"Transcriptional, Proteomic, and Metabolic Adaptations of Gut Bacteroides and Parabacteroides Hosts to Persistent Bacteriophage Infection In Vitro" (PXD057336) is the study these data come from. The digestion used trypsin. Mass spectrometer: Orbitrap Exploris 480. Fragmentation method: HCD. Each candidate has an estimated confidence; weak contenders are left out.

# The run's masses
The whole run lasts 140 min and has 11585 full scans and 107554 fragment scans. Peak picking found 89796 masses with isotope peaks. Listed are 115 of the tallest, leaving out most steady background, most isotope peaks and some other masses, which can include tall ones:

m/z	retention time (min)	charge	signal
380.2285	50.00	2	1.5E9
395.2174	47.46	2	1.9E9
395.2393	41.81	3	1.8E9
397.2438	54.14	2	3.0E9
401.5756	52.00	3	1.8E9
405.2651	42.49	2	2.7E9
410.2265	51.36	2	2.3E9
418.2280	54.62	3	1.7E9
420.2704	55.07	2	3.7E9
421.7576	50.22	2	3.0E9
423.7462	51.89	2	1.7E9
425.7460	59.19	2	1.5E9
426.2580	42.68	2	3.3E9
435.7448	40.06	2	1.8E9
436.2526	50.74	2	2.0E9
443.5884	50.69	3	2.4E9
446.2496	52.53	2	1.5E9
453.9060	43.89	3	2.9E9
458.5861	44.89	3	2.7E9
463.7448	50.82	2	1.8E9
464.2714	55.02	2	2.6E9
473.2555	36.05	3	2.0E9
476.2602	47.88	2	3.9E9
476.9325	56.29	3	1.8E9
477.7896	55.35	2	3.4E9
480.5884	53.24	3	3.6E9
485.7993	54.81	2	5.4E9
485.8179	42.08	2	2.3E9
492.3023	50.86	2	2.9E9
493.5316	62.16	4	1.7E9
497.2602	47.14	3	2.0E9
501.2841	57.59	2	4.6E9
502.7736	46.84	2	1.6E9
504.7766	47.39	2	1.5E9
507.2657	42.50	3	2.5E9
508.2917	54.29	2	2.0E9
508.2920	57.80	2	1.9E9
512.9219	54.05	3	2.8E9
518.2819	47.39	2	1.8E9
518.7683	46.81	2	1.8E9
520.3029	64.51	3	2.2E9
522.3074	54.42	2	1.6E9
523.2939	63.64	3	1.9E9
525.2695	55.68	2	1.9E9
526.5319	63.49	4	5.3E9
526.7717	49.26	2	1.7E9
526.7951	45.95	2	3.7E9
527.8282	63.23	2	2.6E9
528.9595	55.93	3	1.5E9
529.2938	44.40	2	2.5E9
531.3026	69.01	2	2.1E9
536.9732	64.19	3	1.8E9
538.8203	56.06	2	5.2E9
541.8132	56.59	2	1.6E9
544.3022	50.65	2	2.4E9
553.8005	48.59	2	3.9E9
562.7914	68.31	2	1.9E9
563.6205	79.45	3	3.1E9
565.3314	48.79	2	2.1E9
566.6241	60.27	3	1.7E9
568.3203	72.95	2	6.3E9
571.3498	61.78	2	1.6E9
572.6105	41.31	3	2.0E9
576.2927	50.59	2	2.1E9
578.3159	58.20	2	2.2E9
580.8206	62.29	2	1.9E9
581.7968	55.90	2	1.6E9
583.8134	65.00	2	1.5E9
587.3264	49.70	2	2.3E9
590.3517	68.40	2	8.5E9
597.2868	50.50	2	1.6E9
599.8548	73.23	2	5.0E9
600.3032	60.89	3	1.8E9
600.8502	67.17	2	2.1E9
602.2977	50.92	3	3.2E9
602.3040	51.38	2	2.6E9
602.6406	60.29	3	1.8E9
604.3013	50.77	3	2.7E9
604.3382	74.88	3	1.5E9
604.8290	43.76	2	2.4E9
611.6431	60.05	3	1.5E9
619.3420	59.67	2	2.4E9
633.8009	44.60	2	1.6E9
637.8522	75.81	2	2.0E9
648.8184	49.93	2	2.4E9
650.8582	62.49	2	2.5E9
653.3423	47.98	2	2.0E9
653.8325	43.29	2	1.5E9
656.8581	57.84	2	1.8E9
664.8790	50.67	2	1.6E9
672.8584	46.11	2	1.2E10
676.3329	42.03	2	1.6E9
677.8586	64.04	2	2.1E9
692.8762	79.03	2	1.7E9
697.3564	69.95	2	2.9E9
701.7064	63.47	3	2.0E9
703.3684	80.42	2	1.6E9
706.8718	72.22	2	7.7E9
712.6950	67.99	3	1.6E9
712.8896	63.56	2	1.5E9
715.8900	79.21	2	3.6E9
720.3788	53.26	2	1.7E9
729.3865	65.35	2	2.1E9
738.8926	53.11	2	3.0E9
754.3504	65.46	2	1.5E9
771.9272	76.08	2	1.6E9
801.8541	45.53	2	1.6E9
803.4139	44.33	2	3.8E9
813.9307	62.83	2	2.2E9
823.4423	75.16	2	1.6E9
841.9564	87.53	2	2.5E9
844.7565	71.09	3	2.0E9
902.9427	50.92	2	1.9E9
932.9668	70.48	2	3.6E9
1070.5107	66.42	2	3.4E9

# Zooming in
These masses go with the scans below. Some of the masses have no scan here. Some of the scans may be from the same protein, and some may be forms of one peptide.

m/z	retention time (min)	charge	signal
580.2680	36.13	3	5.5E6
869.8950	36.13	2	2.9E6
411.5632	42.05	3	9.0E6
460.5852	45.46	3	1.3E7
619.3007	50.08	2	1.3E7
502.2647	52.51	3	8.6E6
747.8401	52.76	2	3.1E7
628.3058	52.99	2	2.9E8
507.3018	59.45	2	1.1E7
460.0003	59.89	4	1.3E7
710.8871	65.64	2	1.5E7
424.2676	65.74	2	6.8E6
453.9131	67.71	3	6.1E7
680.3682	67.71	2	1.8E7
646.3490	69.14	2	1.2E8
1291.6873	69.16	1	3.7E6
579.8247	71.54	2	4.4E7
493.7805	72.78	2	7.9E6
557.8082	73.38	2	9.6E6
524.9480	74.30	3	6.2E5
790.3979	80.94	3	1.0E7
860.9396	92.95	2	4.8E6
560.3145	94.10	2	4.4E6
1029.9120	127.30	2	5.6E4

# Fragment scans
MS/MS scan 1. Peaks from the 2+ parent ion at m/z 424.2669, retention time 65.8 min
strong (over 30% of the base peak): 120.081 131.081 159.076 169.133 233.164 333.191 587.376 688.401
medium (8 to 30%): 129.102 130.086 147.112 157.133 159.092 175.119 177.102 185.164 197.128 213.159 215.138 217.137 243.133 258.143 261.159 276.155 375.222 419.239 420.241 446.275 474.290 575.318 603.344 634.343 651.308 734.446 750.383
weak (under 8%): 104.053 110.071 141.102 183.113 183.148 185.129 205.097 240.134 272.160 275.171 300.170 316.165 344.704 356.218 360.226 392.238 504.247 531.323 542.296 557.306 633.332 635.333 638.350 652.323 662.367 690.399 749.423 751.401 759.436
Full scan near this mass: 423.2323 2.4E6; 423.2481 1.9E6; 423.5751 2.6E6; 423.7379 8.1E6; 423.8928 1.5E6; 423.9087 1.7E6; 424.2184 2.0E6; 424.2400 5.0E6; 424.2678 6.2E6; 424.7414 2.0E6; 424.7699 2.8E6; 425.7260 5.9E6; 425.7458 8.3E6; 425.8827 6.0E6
Fragment annotation: y1 147.112; y2 276.155; y3 375.222; y4 474.290; y5 587.376; y6 734.446; b2 261.159; y1-H2O 129.102; y1-NH3 130.086; y2-H2O 258.143; a2 233.164; internal-FLV 360.226; Imm-F 120.081
Sequence: IFLVVEK
Posterior probability: 0.98
Another precursor seems to contribute: SALEIWK (2+, m/z 423.74): b2 159.076; b3 272.160; y2 333.191; y3 446.275; y4 575.318; y5 688.401; y6 759.436

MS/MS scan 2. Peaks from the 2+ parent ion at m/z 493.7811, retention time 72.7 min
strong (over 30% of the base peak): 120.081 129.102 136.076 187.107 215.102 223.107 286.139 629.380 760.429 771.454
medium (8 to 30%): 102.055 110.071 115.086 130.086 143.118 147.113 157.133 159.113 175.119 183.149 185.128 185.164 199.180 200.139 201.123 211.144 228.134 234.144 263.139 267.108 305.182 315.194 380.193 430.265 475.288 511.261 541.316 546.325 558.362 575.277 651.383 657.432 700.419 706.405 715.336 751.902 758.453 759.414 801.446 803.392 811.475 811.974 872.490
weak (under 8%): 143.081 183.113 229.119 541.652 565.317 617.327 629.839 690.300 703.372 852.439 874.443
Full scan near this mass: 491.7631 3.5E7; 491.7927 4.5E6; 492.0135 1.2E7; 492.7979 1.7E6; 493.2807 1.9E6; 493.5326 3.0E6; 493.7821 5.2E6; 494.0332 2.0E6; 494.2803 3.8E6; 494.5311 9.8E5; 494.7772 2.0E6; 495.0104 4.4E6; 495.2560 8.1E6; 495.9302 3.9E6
Fragment annotation: y1 175.119; y5 629.380; y5(2+) 315.194; y6 700.419; y7 771.454; b2 215.102; b3 286.139; a2 187.107
Sequence: DVAAPMLIR selected as M+1
Posterior probability: 0.95

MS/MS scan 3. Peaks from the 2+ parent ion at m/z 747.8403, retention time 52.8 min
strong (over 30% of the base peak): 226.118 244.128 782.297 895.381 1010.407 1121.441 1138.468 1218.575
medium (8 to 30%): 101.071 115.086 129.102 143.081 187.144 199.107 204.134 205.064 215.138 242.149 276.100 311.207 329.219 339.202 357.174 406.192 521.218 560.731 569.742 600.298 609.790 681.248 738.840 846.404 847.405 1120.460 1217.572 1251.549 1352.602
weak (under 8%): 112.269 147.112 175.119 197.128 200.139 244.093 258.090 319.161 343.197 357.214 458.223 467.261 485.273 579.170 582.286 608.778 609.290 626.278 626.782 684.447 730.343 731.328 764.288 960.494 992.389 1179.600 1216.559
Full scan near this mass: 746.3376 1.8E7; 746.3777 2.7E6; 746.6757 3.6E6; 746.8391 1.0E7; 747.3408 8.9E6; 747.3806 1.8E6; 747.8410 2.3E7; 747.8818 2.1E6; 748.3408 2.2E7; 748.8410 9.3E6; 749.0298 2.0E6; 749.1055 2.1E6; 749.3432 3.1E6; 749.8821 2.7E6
Fragment annotation: y1 147.112; y2 204.134; y3 319.161; y4 406.192; y5 521.218; y6 681.248; y7 782.297; y8 895.381; y9 1010.407; y10 1138.468; y10(2+) 569.742; y11 1251.549; y11(2+) 626.278; y12 1352.602; b2 143.081; b3 244.128; b4 357.214; b5 485.273; b6 600.298; y1-H2O 129.102; y7-H2O 764.288; y9-H2O 992.389; y10-H2O 1120.460; y10-NH3 1121.441; y10-H2O(2+) 560.731; b3-H2O 226.118; b4-H2O 339.202; b5-H2O 467.261; b6-H2O 582.286; a2 115.086; a4 329.219; p-H2O(2+) 738.840; internal-TL-CO 187.144; internal-TL-H2O 197.128; internal-TL 215.138; internal-LQ 242.149; internal-QD 244.093; internal-TLQ 343.197; internal-LQD 357.174; internal-TLQD 458.223; Imm-Q 101.071; y11(2+) iso1 626.782
Sequence: AATLQDITC[+57.0215]DSDGK
Posterior probability: 0.99

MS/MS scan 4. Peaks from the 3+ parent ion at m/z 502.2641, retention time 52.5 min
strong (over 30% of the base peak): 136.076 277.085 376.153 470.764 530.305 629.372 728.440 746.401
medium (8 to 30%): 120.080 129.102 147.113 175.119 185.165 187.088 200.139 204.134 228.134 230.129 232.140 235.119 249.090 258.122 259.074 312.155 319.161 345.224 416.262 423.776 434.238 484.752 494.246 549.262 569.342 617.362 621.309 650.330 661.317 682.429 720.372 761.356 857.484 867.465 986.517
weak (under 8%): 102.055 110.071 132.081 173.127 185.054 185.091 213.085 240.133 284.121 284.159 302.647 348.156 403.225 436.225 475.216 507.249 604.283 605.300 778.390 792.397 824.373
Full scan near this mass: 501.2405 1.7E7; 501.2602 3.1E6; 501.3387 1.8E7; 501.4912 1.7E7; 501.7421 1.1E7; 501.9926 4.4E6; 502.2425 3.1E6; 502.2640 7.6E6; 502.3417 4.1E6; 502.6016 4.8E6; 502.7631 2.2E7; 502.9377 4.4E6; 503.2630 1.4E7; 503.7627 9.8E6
Fragment annotation: y1 175.119; y2 232.140; y5 549.262; y9 986.517; Imm-E 102.055; Imm-H 110.071
Sequence: NGIPHPNIITESGR
Posterior probability: 0.65
Other contenders: KALKENNGLMSDGK (prob. 0.10)
Another sequence also explains some of the peaks.
Another precursor seems to contribute: M[+15.9949]EVVNALGR (2+, m/z 502.76): b2 277.085; y3 345.224; b3 376.153; y4 416.262; y5 530.305; y6 629.372; y7 728.440; y8 857.484

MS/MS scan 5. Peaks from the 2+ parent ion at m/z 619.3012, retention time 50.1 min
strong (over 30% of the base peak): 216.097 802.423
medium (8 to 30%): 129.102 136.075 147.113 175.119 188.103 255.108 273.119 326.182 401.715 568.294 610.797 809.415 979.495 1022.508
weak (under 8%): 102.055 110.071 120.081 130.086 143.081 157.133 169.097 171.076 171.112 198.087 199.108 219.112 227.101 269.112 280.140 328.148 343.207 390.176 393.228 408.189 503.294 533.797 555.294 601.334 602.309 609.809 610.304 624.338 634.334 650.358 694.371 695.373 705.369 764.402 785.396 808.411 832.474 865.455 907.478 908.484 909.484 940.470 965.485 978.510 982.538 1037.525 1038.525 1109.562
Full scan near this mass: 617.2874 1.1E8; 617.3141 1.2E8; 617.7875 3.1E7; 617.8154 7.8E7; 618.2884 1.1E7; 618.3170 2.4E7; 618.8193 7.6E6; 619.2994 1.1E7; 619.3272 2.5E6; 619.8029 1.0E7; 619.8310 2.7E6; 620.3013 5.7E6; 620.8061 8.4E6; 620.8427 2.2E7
Fragment annotation: y1 175.119; y5 634.334; y6 705.369; y7 802.423; y7(2+) 401.715; y8 965.485; y9 1022.508; b2 216.097; b3 273.119; y7-NH3 785.396; b2-H2O 198.087; b3-H2O 255.108; a2 188.103; internal-PA 169.097; Imm-Y 136.075
Sequence: NTGYPASQMIR
Posterior probability: 0.99

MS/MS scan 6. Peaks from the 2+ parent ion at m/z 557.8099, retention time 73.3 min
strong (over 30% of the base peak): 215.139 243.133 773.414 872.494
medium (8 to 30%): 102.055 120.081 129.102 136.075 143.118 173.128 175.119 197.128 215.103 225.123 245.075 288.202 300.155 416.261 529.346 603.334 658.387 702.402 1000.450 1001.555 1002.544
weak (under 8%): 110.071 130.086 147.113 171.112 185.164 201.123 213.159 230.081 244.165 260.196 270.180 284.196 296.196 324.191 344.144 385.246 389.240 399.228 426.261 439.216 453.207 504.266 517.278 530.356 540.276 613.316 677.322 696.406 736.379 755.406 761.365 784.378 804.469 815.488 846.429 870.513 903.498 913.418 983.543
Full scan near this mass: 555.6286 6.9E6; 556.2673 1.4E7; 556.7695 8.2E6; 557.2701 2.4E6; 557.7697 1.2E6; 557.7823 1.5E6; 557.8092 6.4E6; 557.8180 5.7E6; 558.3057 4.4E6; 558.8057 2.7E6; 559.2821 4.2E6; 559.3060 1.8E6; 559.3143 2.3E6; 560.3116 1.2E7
Fragment annotation: y1 175.119; y2 288.202; y3 416.261; y4 529.346; y5 658.387; y6 773.414; b2 243.133; y6-H2O 755.406; b2-H2O 225.123; b3-H2O 324.191; b4-H2O 439.216; a1 102.055; a2 215.139; internal-LV-CO 185.164; internal-LV 213.159; internal-VD 215.103; internal-DE 245.075; internal-VDE 344.144
Sequence: ELVDELQLR
Posterior probability: 0.99

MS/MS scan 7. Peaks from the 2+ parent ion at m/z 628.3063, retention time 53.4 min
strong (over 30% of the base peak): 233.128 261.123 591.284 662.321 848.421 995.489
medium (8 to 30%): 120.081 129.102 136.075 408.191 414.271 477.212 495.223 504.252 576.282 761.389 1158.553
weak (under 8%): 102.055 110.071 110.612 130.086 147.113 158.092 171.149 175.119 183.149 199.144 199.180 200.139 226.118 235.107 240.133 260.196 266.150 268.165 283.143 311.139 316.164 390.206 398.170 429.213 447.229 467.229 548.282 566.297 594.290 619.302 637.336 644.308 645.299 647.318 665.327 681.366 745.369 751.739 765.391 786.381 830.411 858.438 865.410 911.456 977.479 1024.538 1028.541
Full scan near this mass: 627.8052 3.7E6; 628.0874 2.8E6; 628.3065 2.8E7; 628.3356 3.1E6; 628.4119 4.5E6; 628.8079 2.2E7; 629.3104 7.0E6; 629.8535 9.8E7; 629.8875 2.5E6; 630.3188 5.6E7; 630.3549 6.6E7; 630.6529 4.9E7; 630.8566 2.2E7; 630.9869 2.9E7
Fragment annotation: nothing assigned
Sequence: not identified

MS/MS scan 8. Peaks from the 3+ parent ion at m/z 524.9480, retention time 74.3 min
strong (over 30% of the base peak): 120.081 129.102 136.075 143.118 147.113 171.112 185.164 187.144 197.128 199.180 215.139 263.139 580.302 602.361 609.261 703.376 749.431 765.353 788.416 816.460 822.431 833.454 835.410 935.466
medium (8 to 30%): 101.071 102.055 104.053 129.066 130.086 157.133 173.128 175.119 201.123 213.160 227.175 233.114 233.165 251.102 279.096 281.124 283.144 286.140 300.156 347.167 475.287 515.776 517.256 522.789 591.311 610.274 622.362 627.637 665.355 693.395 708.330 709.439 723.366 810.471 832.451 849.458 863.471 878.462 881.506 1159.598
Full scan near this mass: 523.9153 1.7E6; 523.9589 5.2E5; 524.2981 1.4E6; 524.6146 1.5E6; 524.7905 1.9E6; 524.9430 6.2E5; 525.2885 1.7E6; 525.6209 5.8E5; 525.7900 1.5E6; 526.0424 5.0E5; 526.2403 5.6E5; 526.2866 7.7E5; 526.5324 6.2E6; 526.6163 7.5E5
Fragment annotation: y1 147.113; y7 810.471; y8 881.506; y9(2+) 522.789; y10 1159.598; y10(2+) 580.302; y12(2+) 665.355; b3 300.156; y1-H2O 129.102; y1-NH3 130.086; a1 102.055; a2 215.139; internal-GID 286.140; Imm-F 120.081; Imm-Y 136.075
Sequence: EIGIDYATSVFTKK selected as M+1
Posterior probability: 0.95

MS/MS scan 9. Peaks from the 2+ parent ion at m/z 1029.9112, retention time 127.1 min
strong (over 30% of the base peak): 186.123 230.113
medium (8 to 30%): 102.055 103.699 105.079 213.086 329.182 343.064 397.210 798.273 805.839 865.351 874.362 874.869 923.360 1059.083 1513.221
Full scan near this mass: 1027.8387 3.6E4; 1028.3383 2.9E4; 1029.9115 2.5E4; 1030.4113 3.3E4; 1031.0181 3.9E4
Fragment annotation: nothing assigned
Sequence: no confident match

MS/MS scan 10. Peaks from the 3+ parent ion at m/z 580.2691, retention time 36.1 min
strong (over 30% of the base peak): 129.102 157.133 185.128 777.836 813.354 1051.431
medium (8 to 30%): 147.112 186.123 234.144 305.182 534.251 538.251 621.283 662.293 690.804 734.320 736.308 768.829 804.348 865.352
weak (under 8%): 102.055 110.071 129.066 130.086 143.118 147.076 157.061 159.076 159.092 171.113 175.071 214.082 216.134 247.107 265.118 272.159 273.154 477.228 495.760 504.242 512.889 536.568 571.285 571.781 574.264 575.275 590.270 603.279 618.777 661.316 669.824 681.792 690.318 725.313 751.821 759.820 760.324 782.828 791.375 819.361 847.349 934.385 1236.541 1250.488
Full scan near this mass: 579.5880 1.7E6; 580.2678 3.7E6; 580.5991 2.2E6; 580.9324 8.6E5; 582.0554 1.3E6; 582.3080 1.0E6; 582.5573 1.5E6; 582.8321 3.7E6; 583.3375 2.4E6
Fragment annotation: y1 147.112; y2 234.144; y3 305.182; y5 477.228; y6 534.251; y7 621.283; y8 736.308; y9 865.352; y10 1051.431; y11(2+) 590.270; y12 1236.541; y12(2+) 618.777; y13(2+) 662.293; y14(2+) 690.804; y15(2+) 734.320; y16(2+) 777.836; y17(2+) 813.354; b2 185.128; b3 272.159; b12(2+) 603.279; y1-H2O 129.102; y1-NH3 130.086; y2-H2O 216.134; y9-H2O 847.349; y14-H2O(2+) 681.792; y15-H2O(2+) 725.313; y16-H2O(2+) 768.829; y17-H2O(2+) 804.348; a2 157.133; p-H2O(3+) 574.264; internal-SS-CO 147.076; internal-SS-H2O 157.061; internal-AS 159.076; internal-SS 175.071; internal-GK 186.123; internal-SGK 273.154; Imm-E 102.055; Imm-W 159.092
Sequence: LASSGSGKWEDSGGDASK
Posterior probability: 0.99

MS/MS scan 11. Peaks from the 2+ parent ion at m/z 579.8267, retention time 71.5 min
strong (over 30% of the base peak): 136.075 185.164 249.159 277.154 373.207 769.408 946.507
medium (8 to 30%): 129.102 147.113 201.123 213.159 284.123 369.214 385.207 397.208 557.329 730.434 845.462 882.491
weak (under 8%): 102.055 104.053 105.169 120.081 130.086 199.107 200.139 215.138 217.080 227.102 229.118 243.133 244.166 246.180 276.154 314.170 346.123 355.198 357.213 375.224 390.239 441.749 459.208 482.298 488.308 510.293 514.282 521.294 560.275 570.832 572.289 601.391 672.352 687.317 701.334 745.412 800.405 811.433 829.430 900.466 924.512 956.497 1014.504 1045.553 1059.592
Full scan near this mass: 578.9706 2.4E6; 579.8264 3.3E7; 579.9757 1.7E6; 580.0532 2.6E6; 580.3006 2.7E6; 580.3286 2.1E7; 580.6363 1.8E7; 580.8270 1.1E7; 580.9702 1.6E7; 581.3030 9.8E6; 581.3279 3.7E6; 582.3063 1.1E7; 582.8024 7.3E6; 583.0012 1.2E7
Fragment annotation: y1 147.113; y2 276.154; y3 373.207; y5 557.329; y6 672.352; y7 769.408; y7(2+) 385.207; y8 882.491; y8(2+) 441.749; y9 1045.553; b2 277.154; b3 390.239; y1-H2O 129.102; y1-NH3 130.086; y3-H2O 355.198; a2 249.159; internal-PE-CO 199.107; internal-PE 227.102; internal-PDA 284.123; internal-IPDA 397.208; Imm-E 102.055; Imm-Y 136.075
Sequence: IYIPDAIPEK
Posterior probability: 0.99
Another precursor seems to contribute: VITDELIEVK (2+, m/z 579.83): b2 213.159; y2 246.180; y3 375.224; y4 488.308; y5 601.391; y6 730.434; y7 845.462; y8 946.507; y9 1059.592

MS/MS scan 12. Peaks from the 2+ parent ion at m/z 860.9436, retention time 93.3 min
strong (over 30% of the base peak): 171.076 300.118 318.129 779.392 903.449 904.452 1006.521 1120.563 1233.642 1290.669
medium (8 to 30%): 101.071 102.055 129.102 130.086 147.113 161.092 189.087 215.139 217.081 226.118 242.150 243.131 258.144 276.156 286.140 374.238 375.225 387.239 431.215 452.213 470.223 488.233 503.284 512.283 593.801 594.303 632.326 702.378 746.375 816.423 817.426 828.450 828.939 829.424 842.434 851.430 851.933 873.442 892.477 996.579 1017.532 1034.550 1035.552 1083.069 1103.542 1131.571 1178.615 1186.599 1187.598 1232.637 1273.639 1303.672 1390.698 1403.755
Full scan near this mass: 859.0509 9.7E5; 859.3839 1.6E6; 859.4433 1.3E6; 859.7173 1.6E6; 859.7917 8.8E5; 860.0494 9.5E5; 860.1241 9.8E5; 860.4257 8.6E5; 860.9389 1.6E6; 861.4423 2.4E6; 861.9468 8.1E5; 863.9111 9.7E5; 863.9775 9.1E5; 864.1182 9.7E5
Fragment annotation: y1 147.113; y2 276.156; y3 375.225; y4 503.284; y5 632.326; y6 779.392; y7 892.477; y8 1006.521; y9 1120.563; y10 1233.642; y11 1290.669; y12 1403.755; y12(2+) 702.378; y14(2+) 817.426; b2 189.087; b3 318.129; b4 431.215; b5 488.233; y1-H2O 129.102; y1-NH3 130.086; y2-H2O 258.144; y9-NH3 1103.542; y11-NH3 1273.639; b2-H2O 171.076; b3-H2O 300.118; b5-H2O 470.223; a2 161.092; p-H2O(2+) 851.933; Imm-Q 101.071; Imm-E 102.055
Sequence: STELGLNNIFEQVEK
Posterior probability: 0.99

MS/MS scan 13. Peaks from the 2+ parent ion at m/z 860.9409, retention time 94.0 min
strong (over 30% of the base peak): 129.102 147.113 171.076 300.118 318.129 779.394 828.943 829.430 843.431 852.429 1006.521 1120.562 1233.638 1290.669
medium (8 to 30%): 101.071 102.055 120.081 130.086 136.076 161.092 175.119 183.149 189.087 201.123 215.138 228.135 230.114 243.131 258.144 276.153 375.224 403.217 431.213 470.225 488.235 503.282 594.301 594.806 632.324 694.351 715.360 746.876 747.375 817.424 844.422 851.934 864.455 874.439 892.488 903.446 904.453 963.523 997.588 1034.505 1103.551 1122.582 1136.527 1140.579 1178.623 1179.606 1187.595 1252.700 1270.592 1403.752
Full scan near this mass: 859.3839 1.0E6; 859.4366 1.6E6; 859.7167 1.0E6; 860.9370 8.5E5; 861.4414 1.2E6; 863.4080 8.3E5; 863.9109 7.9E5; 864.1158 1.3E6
The same precursor as scan 12. The peaks in common include scan 12's y5, y6, y8, y9, y10, y11, y12 and y14(2+).
Fragment annotation: y1 147.113; y2 276.153; y3 375.224; y4 503.282; y5 632.324; y6 779.394; y8 1006.521; y9 1120.562; y10 1233.638; y11 1290.669; y12 1403.752; y14(2+) 817.424; b2 189.087; b3 318.129; b4 431.213; b5 488.235; b7 715.360; y1-H2O 129.102; y1-NH3 130.086; y2-H2O 258.144; b2-H2O 171.076; b3-H2O 300.118; b5-H2O 470.225; a2 161.092; a4 403.217; p-H2O(2+) 851.934; p-NH3(2+) 852.429; internal-LN 228.135; Imm-Q 101.071; Imm-E 102.055; Imm-F 120.081
Sequence: STELGLNNIFEQVEK
Posterior probability: 0.99

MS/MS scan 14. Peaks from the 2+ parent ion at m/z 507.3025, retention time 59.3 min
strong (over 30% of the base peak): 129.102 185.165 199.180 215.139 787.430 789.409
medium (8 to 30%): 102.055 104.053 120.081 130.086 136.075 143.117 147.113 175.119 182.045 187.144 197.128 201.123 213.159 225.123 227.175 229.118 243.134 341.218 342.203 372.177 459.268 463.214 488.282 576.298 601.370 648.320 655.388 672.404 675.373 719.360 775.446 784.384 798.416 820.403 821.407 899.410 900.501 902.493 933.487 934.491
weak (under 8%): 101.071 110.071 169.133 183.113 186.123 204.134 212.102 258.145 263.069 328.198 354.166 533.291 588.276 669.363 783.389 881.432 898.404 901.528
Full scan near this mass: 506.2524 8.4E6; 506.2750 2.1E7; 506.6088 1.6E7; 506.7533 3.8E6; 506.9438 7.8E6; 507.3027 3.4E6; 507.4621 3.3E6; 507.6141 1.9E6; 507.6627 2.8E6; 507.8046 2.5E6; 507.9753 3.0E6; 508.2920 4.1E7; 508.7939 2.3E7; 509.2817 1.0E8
Fragment annotation: y1 147.113; y5 488.282; y6 601.370; y7 672.404; y8 787.430; b2 227.175; b3 342.203; y1-H2O 129.102; y1-NH3 130.086; a2 199.180
Sequence: IIDALGNGIK
Posterior probability: 0.98
Another precursor seems to contribute: IVELELTADEKEK (3+, m/z 506.27): b2 213.159; y4 533.291; y5 648.320; y6 719.360; y7 820.403; y8 933.487

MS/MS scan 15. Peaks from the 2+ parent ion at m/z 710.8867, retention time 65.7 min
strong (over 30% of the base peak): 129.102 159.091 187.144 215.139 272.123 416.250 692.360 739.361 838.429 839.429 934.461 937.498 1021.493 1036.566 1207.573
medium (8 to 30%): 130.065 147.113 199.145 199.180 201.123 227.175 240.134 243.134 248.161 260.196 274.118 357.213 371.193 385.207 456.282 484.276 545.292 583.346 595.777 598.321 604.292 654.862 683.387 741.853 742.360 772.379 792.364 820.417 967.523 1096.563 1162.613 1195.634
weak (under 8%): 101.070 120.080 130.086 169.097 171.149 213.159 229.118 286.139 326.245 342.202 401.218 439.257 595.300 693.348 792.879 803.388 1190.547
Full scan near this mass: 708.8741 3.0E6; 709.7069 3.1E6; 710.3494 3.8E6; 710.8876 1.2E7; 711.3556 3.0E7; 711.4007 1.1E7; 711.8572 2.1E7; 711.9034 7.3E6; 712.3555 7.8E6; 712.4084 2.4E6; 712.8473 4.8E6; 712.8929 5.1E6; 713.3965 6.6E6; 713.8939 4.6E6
Fragment annotation: y1 147.113; y7 739.361; y8 838.429; y9 937.498; y10 1036.566; b3 272.123; b4 385.207; b5 484.276; b6 583.346; y1-NH3 130.086; y8-H2O 820.417; a2 129.102; a4 357.213; a5 456.282; internal-GDI 286.139
Sequence: VGDIVVVPASSSYK
Posterior probability: 0.90
Another precursor seems to contribute: IIVEKPFGYDLK (2+, m/z 711.40): b2 227.175; y2 260.196; b3 326.245; y7 839.429; y8 967.523; y9 1096.563; b10 1162.613; y10 1195.634

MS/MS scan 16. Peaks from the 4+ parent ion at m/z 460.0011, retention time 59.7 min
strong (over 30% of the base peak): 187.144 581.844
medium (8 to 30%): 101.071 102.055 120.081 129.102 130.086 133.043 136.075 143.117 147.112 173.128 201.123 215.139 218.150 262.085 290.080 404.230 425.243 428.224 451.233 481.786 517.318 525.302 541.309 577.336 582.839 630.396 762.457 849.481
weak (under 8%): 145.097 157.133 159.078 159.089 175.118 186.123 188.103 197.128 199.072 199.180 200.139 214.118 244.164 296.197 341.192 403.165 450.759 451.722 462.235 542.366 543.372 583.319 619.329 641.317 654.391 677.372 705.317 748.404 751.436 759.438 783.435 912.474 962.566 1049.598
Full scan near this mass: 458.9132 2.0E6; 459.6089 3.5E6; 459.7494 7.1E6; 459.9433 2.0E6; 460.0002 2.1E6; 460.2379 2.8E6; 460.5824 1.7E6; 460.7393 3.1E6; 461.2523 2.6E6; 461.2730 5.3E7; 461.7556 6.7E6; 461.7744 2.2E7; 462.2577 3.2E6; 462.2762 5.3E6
Fragment annotation: y1 147.112; y3 341.192; y4 428.224; y5 541.309; y6 654.391; y7 783.435; y8 912.474; b2 214.118; b13(2+) 748.404; y1-H2O 129.102; y1-NH3 130.086; a2 186.123; Imm-Q 101.071; Imm-E 102.055
Sequence: VNQMRPVVEEIISHGK selected as M+1
Posterior probability: 0.90

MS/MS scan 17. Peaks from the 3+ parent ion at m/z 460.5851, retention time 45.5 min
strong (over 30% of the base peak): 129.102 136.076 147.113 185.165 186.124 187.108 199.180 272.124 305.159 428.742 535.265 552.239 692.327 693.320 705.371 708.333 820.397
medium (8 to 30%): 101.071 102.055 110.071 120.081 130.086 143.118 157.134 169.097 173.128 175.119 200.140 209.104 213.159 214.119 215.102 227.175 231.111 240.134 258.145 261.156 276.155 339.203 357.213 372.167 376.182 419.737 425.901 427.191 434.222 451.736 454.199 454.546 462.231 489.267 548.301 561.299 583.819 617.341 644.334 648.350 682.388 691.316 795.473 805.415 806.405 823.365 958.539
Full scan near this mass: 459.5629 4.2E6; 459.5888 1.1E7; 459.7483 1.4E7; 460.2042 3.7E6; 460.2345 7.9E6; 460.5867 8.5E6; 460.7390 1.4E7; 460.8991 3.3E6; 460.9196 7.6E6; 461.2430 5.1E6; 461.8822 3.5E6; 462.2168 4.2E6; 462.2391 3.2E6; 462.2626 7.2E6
Fragment annotation: y1 147.113; y6 682.388; y7 795.473; y8 958.539; y9(2+) 548.301; y10(2+) 583.819; b2 214.119; y1-H2O 129.102; y1-NH3 130.086; a2 186.124; Imm-H 110.071; Imm-Y 136.076
Sequence: NVAHYLPTHSLK
Posterior probability: 0.99
Another precursor seems to contribute: VDGITVC[+57.0215]R (2+, m/z 460.24): y1 175.119; b2 215.102; b3 272.124; y3 434.222; y4 535.265; y5 648.350; y6 705.371; y7 820.397

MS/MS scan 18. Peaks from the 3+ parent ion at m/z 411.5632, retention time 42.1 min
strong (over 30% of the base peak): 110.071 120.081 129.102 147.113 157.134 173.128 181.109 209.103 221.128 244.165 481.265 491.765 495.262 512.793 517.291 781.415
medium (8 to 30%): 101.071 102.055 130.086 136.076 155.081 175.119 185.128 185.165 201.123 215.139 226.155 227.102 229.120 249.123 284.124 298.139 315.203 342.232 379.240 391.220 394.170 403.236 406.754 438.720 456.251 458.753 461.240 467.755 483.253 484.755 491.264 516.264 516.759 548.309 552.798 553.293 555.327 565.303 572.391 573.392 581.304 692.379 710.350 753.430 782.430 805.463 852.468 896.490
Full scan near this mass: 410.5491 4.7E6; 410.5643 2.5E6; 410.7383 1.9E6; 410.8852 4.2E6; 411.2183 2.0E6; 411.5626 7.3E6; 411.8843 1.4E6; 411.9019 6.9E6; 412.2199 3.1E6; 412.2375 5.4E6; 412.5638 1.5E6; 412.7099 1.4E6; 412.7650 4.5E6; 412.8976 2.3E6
Fragment annotation: y1 147.113; y2 244.165; y6(2+) 342.232; y7(2+) 406.754; y9(2+) 512.793; y10(2+) 548.309; b2 209.103; b8(2+) 438.720; b9(2+) 495.262; y1-H2O 129.102; y1-NH3 130.086; y2-H2O 226.155; a2 181.109; internal-APD 284.124; Imm-E 102.055; Imm-H 110.071
Sequence: HAPDELRGLPK
Posterior probability: 0.99

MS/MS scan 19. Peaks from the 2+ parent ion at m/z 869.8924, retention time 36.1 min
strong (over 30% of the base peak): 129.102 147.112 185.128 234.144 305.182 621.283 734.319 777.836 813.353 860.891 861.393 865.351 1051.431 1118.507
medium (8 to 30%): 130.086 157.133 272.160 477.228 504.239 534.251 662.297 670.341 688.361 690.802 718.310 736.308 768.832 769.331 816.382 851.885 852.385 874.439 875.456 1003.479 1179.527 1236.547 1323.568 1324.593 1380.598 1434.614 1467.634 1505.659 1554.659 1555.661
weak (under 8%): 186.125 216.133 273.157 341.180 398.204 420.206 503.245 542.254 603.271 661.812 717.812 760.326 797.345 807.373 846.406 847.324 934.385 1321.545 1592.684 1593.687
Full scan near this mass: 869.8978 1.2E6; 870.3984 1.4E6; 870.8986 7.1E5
Same neutral mass as scan 10, at another charge and at about the same time. Recurring here: scan 10's y9, y10, y12, y13(2+), y14(2+), y15(2+), y16(2+) and y17(2+).
Fragment annotation: y1 147.112; y2 234.144; y3 305.182; y4 420.206; y5 477.228; y6 534.251; y7 621.283; y8 736.308; y9 865.351; y10 1051.431; y11 1179.527; y12 1236.547; y13 1323.568; y13(2+) 662.297; y14 1380.598; y14(2+) 690.802; y15 1467.634; y15(2+) 734.319; y16 1554.659; y16(2+) 777.836; y17(2+) 813.353; b2 185.128; b3 272.160; b6 503.245; b8 688.361; b9 874.439; b10 1003.479; b11 1118.507; b12(2+) 603.271; b15 1434.614; b15(2+) 717.812; b16 1505.659; b17 1592.684; y1-H2O 129.102; y1-NH3 130.086; y2-H2O 216.133; y16-H2O(2+) 768.832; b4-H2O 341.180; b5-H2O 398.204; b7-H2O 542.254; a2 157.133; p-H2O(2+) 860.891; internal-GK 186.125; internal-SGK 273.157; b15(2+) iso1 718.310; y16-H2O(2+) iso1 769.331; p-H2O(2+) iso1 861.393; y16 iso1 1555.661; b17 iso1 1593.687
Sequence: LASSGSGKWEDSGGDASK
Posterior probability: 0.99

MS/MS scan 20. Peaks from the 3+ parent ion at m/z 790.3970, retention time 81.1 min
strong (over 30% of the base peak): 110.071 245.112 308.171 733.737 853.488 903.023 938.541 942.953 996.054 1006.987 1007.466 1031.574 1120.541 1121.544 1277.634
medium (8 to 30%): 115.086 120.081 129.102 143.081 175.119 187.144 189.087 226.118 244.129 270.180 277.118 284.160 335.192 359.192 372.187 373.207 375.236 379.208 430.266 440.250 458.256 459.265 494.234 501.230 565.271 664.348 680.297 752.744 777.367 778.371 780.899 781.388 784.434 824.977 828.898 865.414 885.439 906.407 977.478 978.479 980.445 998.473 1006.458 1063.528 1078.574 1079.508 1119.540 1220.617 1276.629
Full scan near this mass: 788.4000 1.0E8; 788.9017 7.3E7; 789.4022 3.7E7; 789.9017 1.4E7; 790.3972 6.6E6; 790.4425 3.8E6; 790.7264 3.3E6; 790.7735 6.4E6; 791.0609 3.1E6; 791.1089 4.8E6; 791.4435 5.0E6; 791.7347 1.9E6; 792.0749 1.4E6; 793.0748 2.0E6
Compared with scan 3, the neutral mass is about 874.50 Da heavier. Recurring here: that scan's b2 and b3. Shifted by that mass, divided by the ion's charge: scan 3's y10(2+) to 1006.987 (y18(2+) here), y11(2+) to 1063.528 (y19(2+) here).
Fragment annotation: y3 335.192; y14(2+) 778.371; y15(2+) 828.898; y16(2+) 885.439; y17(2+) 942.953; y18(2+) 1006.987; y19(2+) 1063.528; b2 143.081; b3 244.129; y1-H2O 129.102; y4-H2O 430.266; y18-NH3(2+) 998.473; b3-H2O 226.118; a2 115.086; Imm-F 120.081
Sequence: AATLQDITC[+57.0215]DSDGKIANFISTK
Posterior probability: 0.90
Another precursor seems to contribute: LGHADAVGPILQGIARPVNDLSR (3+, m/z 790.44): y1 175.119; b3 308.171; y3 375.236; b4 379.208; b5 494.234; b6 565.271

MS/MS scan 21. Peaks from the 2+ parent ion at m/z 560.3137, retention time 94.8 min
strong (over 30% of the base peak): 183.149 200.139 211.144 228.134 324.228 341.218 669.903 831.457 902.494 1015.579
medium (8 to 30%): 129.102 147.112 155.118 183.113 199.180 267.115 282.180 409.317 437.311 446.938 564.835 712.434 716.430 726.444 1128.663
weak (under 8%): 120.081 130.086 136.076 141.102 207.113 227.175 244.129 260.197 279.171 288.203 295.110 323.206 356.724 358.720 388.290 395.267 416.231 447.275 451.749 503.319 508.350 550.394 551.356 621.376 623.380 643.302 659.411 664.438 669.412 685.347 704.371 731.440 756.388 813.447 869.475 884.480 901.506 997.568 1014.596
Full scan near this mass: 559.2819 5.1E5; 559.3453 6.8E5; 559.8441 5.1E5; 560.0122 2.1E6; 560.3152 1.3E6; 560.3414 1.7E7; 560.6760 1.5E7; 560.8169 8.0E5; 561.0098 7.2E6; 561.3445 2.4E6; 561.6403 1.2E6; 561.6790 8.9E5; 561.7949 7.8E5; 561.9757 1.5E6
Fragment annotation: nothing assigned
Sequence: unknown

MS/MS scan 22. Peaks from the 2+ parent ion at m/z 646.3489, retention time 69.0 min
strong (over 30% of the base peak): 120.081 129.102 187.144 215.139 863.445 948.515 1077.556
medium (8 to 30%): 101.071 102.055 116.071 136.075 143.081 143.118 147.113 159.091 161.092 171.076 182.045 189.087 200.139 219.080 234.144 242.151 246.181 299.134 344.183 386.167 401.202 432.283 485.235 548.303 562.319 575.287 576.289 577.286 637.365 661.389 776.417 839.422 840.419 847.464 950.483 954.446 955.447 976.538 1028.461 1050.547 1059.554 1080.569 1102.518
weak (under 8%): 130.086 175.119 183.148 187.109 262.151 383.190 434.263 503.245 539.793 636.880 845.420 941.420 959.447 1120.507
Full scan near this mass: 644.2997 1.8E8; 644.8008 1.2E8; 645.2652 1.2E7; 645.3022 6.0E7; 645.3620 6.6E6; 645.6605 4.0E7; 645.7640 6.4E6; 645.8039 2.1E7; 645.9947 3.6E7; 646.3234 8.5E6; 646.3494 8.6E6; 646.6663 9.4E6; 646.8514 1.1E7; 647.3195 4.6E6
Fragment annotation: y1 147.113; y2 246.181; y5 562.319; y6 661.389; y7 847.464; y8 948.515; y9 1077.556; b2 215.139; b3 344.183; y1-H2O 129.102; y1-NH3 130.086; y9-H2O 1059.554; a2 187.144; Imm-Q 101.071; Imm-E 102.055; Imm-W 159.091
Sequence: TLETWVTQSVK
Posterior probability: 0.99

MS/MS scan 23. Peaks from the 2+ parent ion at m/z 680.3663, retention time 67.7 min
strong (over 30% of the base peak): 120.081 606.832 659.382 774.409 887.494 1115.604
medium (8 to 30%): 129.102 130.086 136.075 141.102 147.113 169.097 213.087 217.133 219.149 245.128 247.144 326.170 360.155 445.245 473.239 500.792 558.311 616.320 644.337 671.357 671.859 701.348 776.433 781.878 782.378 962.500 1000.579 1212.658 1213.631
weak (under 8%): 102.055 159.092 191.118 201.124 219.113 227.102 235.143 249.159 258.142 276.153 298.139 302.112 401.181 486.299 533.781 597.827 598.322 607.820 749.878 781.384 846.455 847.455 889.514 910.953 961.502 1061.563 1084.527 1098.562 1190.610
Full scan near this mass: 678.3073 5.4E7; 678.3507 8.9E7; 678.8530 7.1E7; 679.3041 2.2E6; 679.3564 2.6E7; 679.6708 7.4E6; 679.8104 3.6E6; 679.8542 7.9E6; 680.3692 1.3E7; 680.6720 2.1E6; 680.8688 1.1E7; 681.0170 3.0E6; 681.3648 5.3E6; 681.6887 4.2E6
Fragment annotation: y1 147.113; y2 276.153; y5 659.382; y6 774.409; y7 887.494; y8 1000.579; y8(2+) 500.792; y9 1115.604; y9(2+) 558.311; y10 1212.658; y10(2+) 606.832; b2 245.128; b3 360.155; b4 473.239; b6 701.348; y1-H2O 129.102; y1-NH3 130.086; y2-H2O 258.142; y10-H2O(2+) 597.827; y10-NH3(2+) 598.322; a2 217.133; a4 445.245; p-H2O(2+) 671.357; p-NH3(2+) 671.859; internal-PD 213.087; internal-PDI 326.170; Imm-E 102.055; Imm-F 120.081
Sequence: FPDILDNRIEK
Posterior probability: 0.99

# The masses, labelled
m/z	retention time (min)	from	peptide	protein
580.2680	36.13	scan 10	LASSGSGKWEDSGGDASK	speA
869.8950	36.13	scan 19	LASSGSGKWEDSGGDASK	speA
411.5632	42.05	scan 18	HAPDELRGLPK	speA
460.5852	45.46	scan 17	NVAHYLPTHSLK	speA
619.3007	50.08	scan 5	NTGYPASQMIR	Uncharacterized protein (A0AAQ0RQQ7)
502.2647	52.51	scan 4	NGIPHPNIITESGR (uncertain)	speA, if the peptide is right
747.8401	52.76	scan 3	AATLQDITC[+57.0215]DSDGK	speA
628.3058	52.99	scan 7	unknown	-
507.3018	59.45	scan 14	IIDALGNGIK	N-acetylneuraminate synthase (A0A4Q5HCX6)
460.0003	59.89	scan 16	VNQMRPVVEEIISHGK selected as M+1	speA
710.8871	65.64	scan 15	VGDIVVVPASSSYK	Uncharacterized protein (A0AAQ0RQQ7)
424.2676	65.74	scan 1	IFLVVEK	speA
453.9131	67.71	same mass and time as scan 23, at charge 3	FPDILDNRIEK	speA
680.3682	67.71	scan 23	FPDILDNRIEK	speA
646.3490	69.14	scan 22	TLETWVTQSVK	speA
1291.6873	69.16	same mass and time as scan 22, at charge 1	TLETWVTQSVK	speA
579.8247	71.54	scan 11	IYIPDAIPEK	N-acetyltransferase (A0A415NBG8)
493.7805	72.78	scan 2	DVAAPMLIR selected as M+1	speA
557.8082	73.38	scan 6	ELVDELQLR	speA
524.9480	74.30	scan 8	EIGIDYATSVFTKK selected as M+1	N-acetylneuraminate synthase (A0A4Q5HCX6)
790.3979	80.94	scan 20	AATLQDITC[+57.0215]DSDGKIANFISTK	speA
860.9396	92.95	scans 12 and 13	STELGLNNIFEQVEK	N-acetylneuraminate synthase (A0A4Q5HCX6)
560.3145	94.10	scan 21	unknown	-
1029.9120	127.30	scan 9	unknown	-

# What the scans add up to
- Scans 1, 2, 3, 6, 10, 16, 17, 18, 19, 20, 22 and 23: 11 peptides of Biosynthetic arginine decarboxylase (speA, A0A139KTY4, Bacteroides intestinalis). These scans cover residues 46-74, 100-115, 167-173, 199-216, 440-450, 491-524 and 593-603 of its 630 residues. Scan 4 may belong here too.
- Scans 5 and 15: 2 peptides of Uncharacterized protein (DWX27_22945, A0AAQ0RQQ7, Bacteroides intestinalis). These scans cover residues 81-91 and 98-111 of its 351 residues.
- Scans 8, 12, 13 and 14: 3 peptides of N-acetylneuraminate synthase (EAJ06_12430, A0A4Q5HCX6, Bacteroides intestinalis). These scans cover residues 71-85, 102-115 and 267-276 of its 349 residues.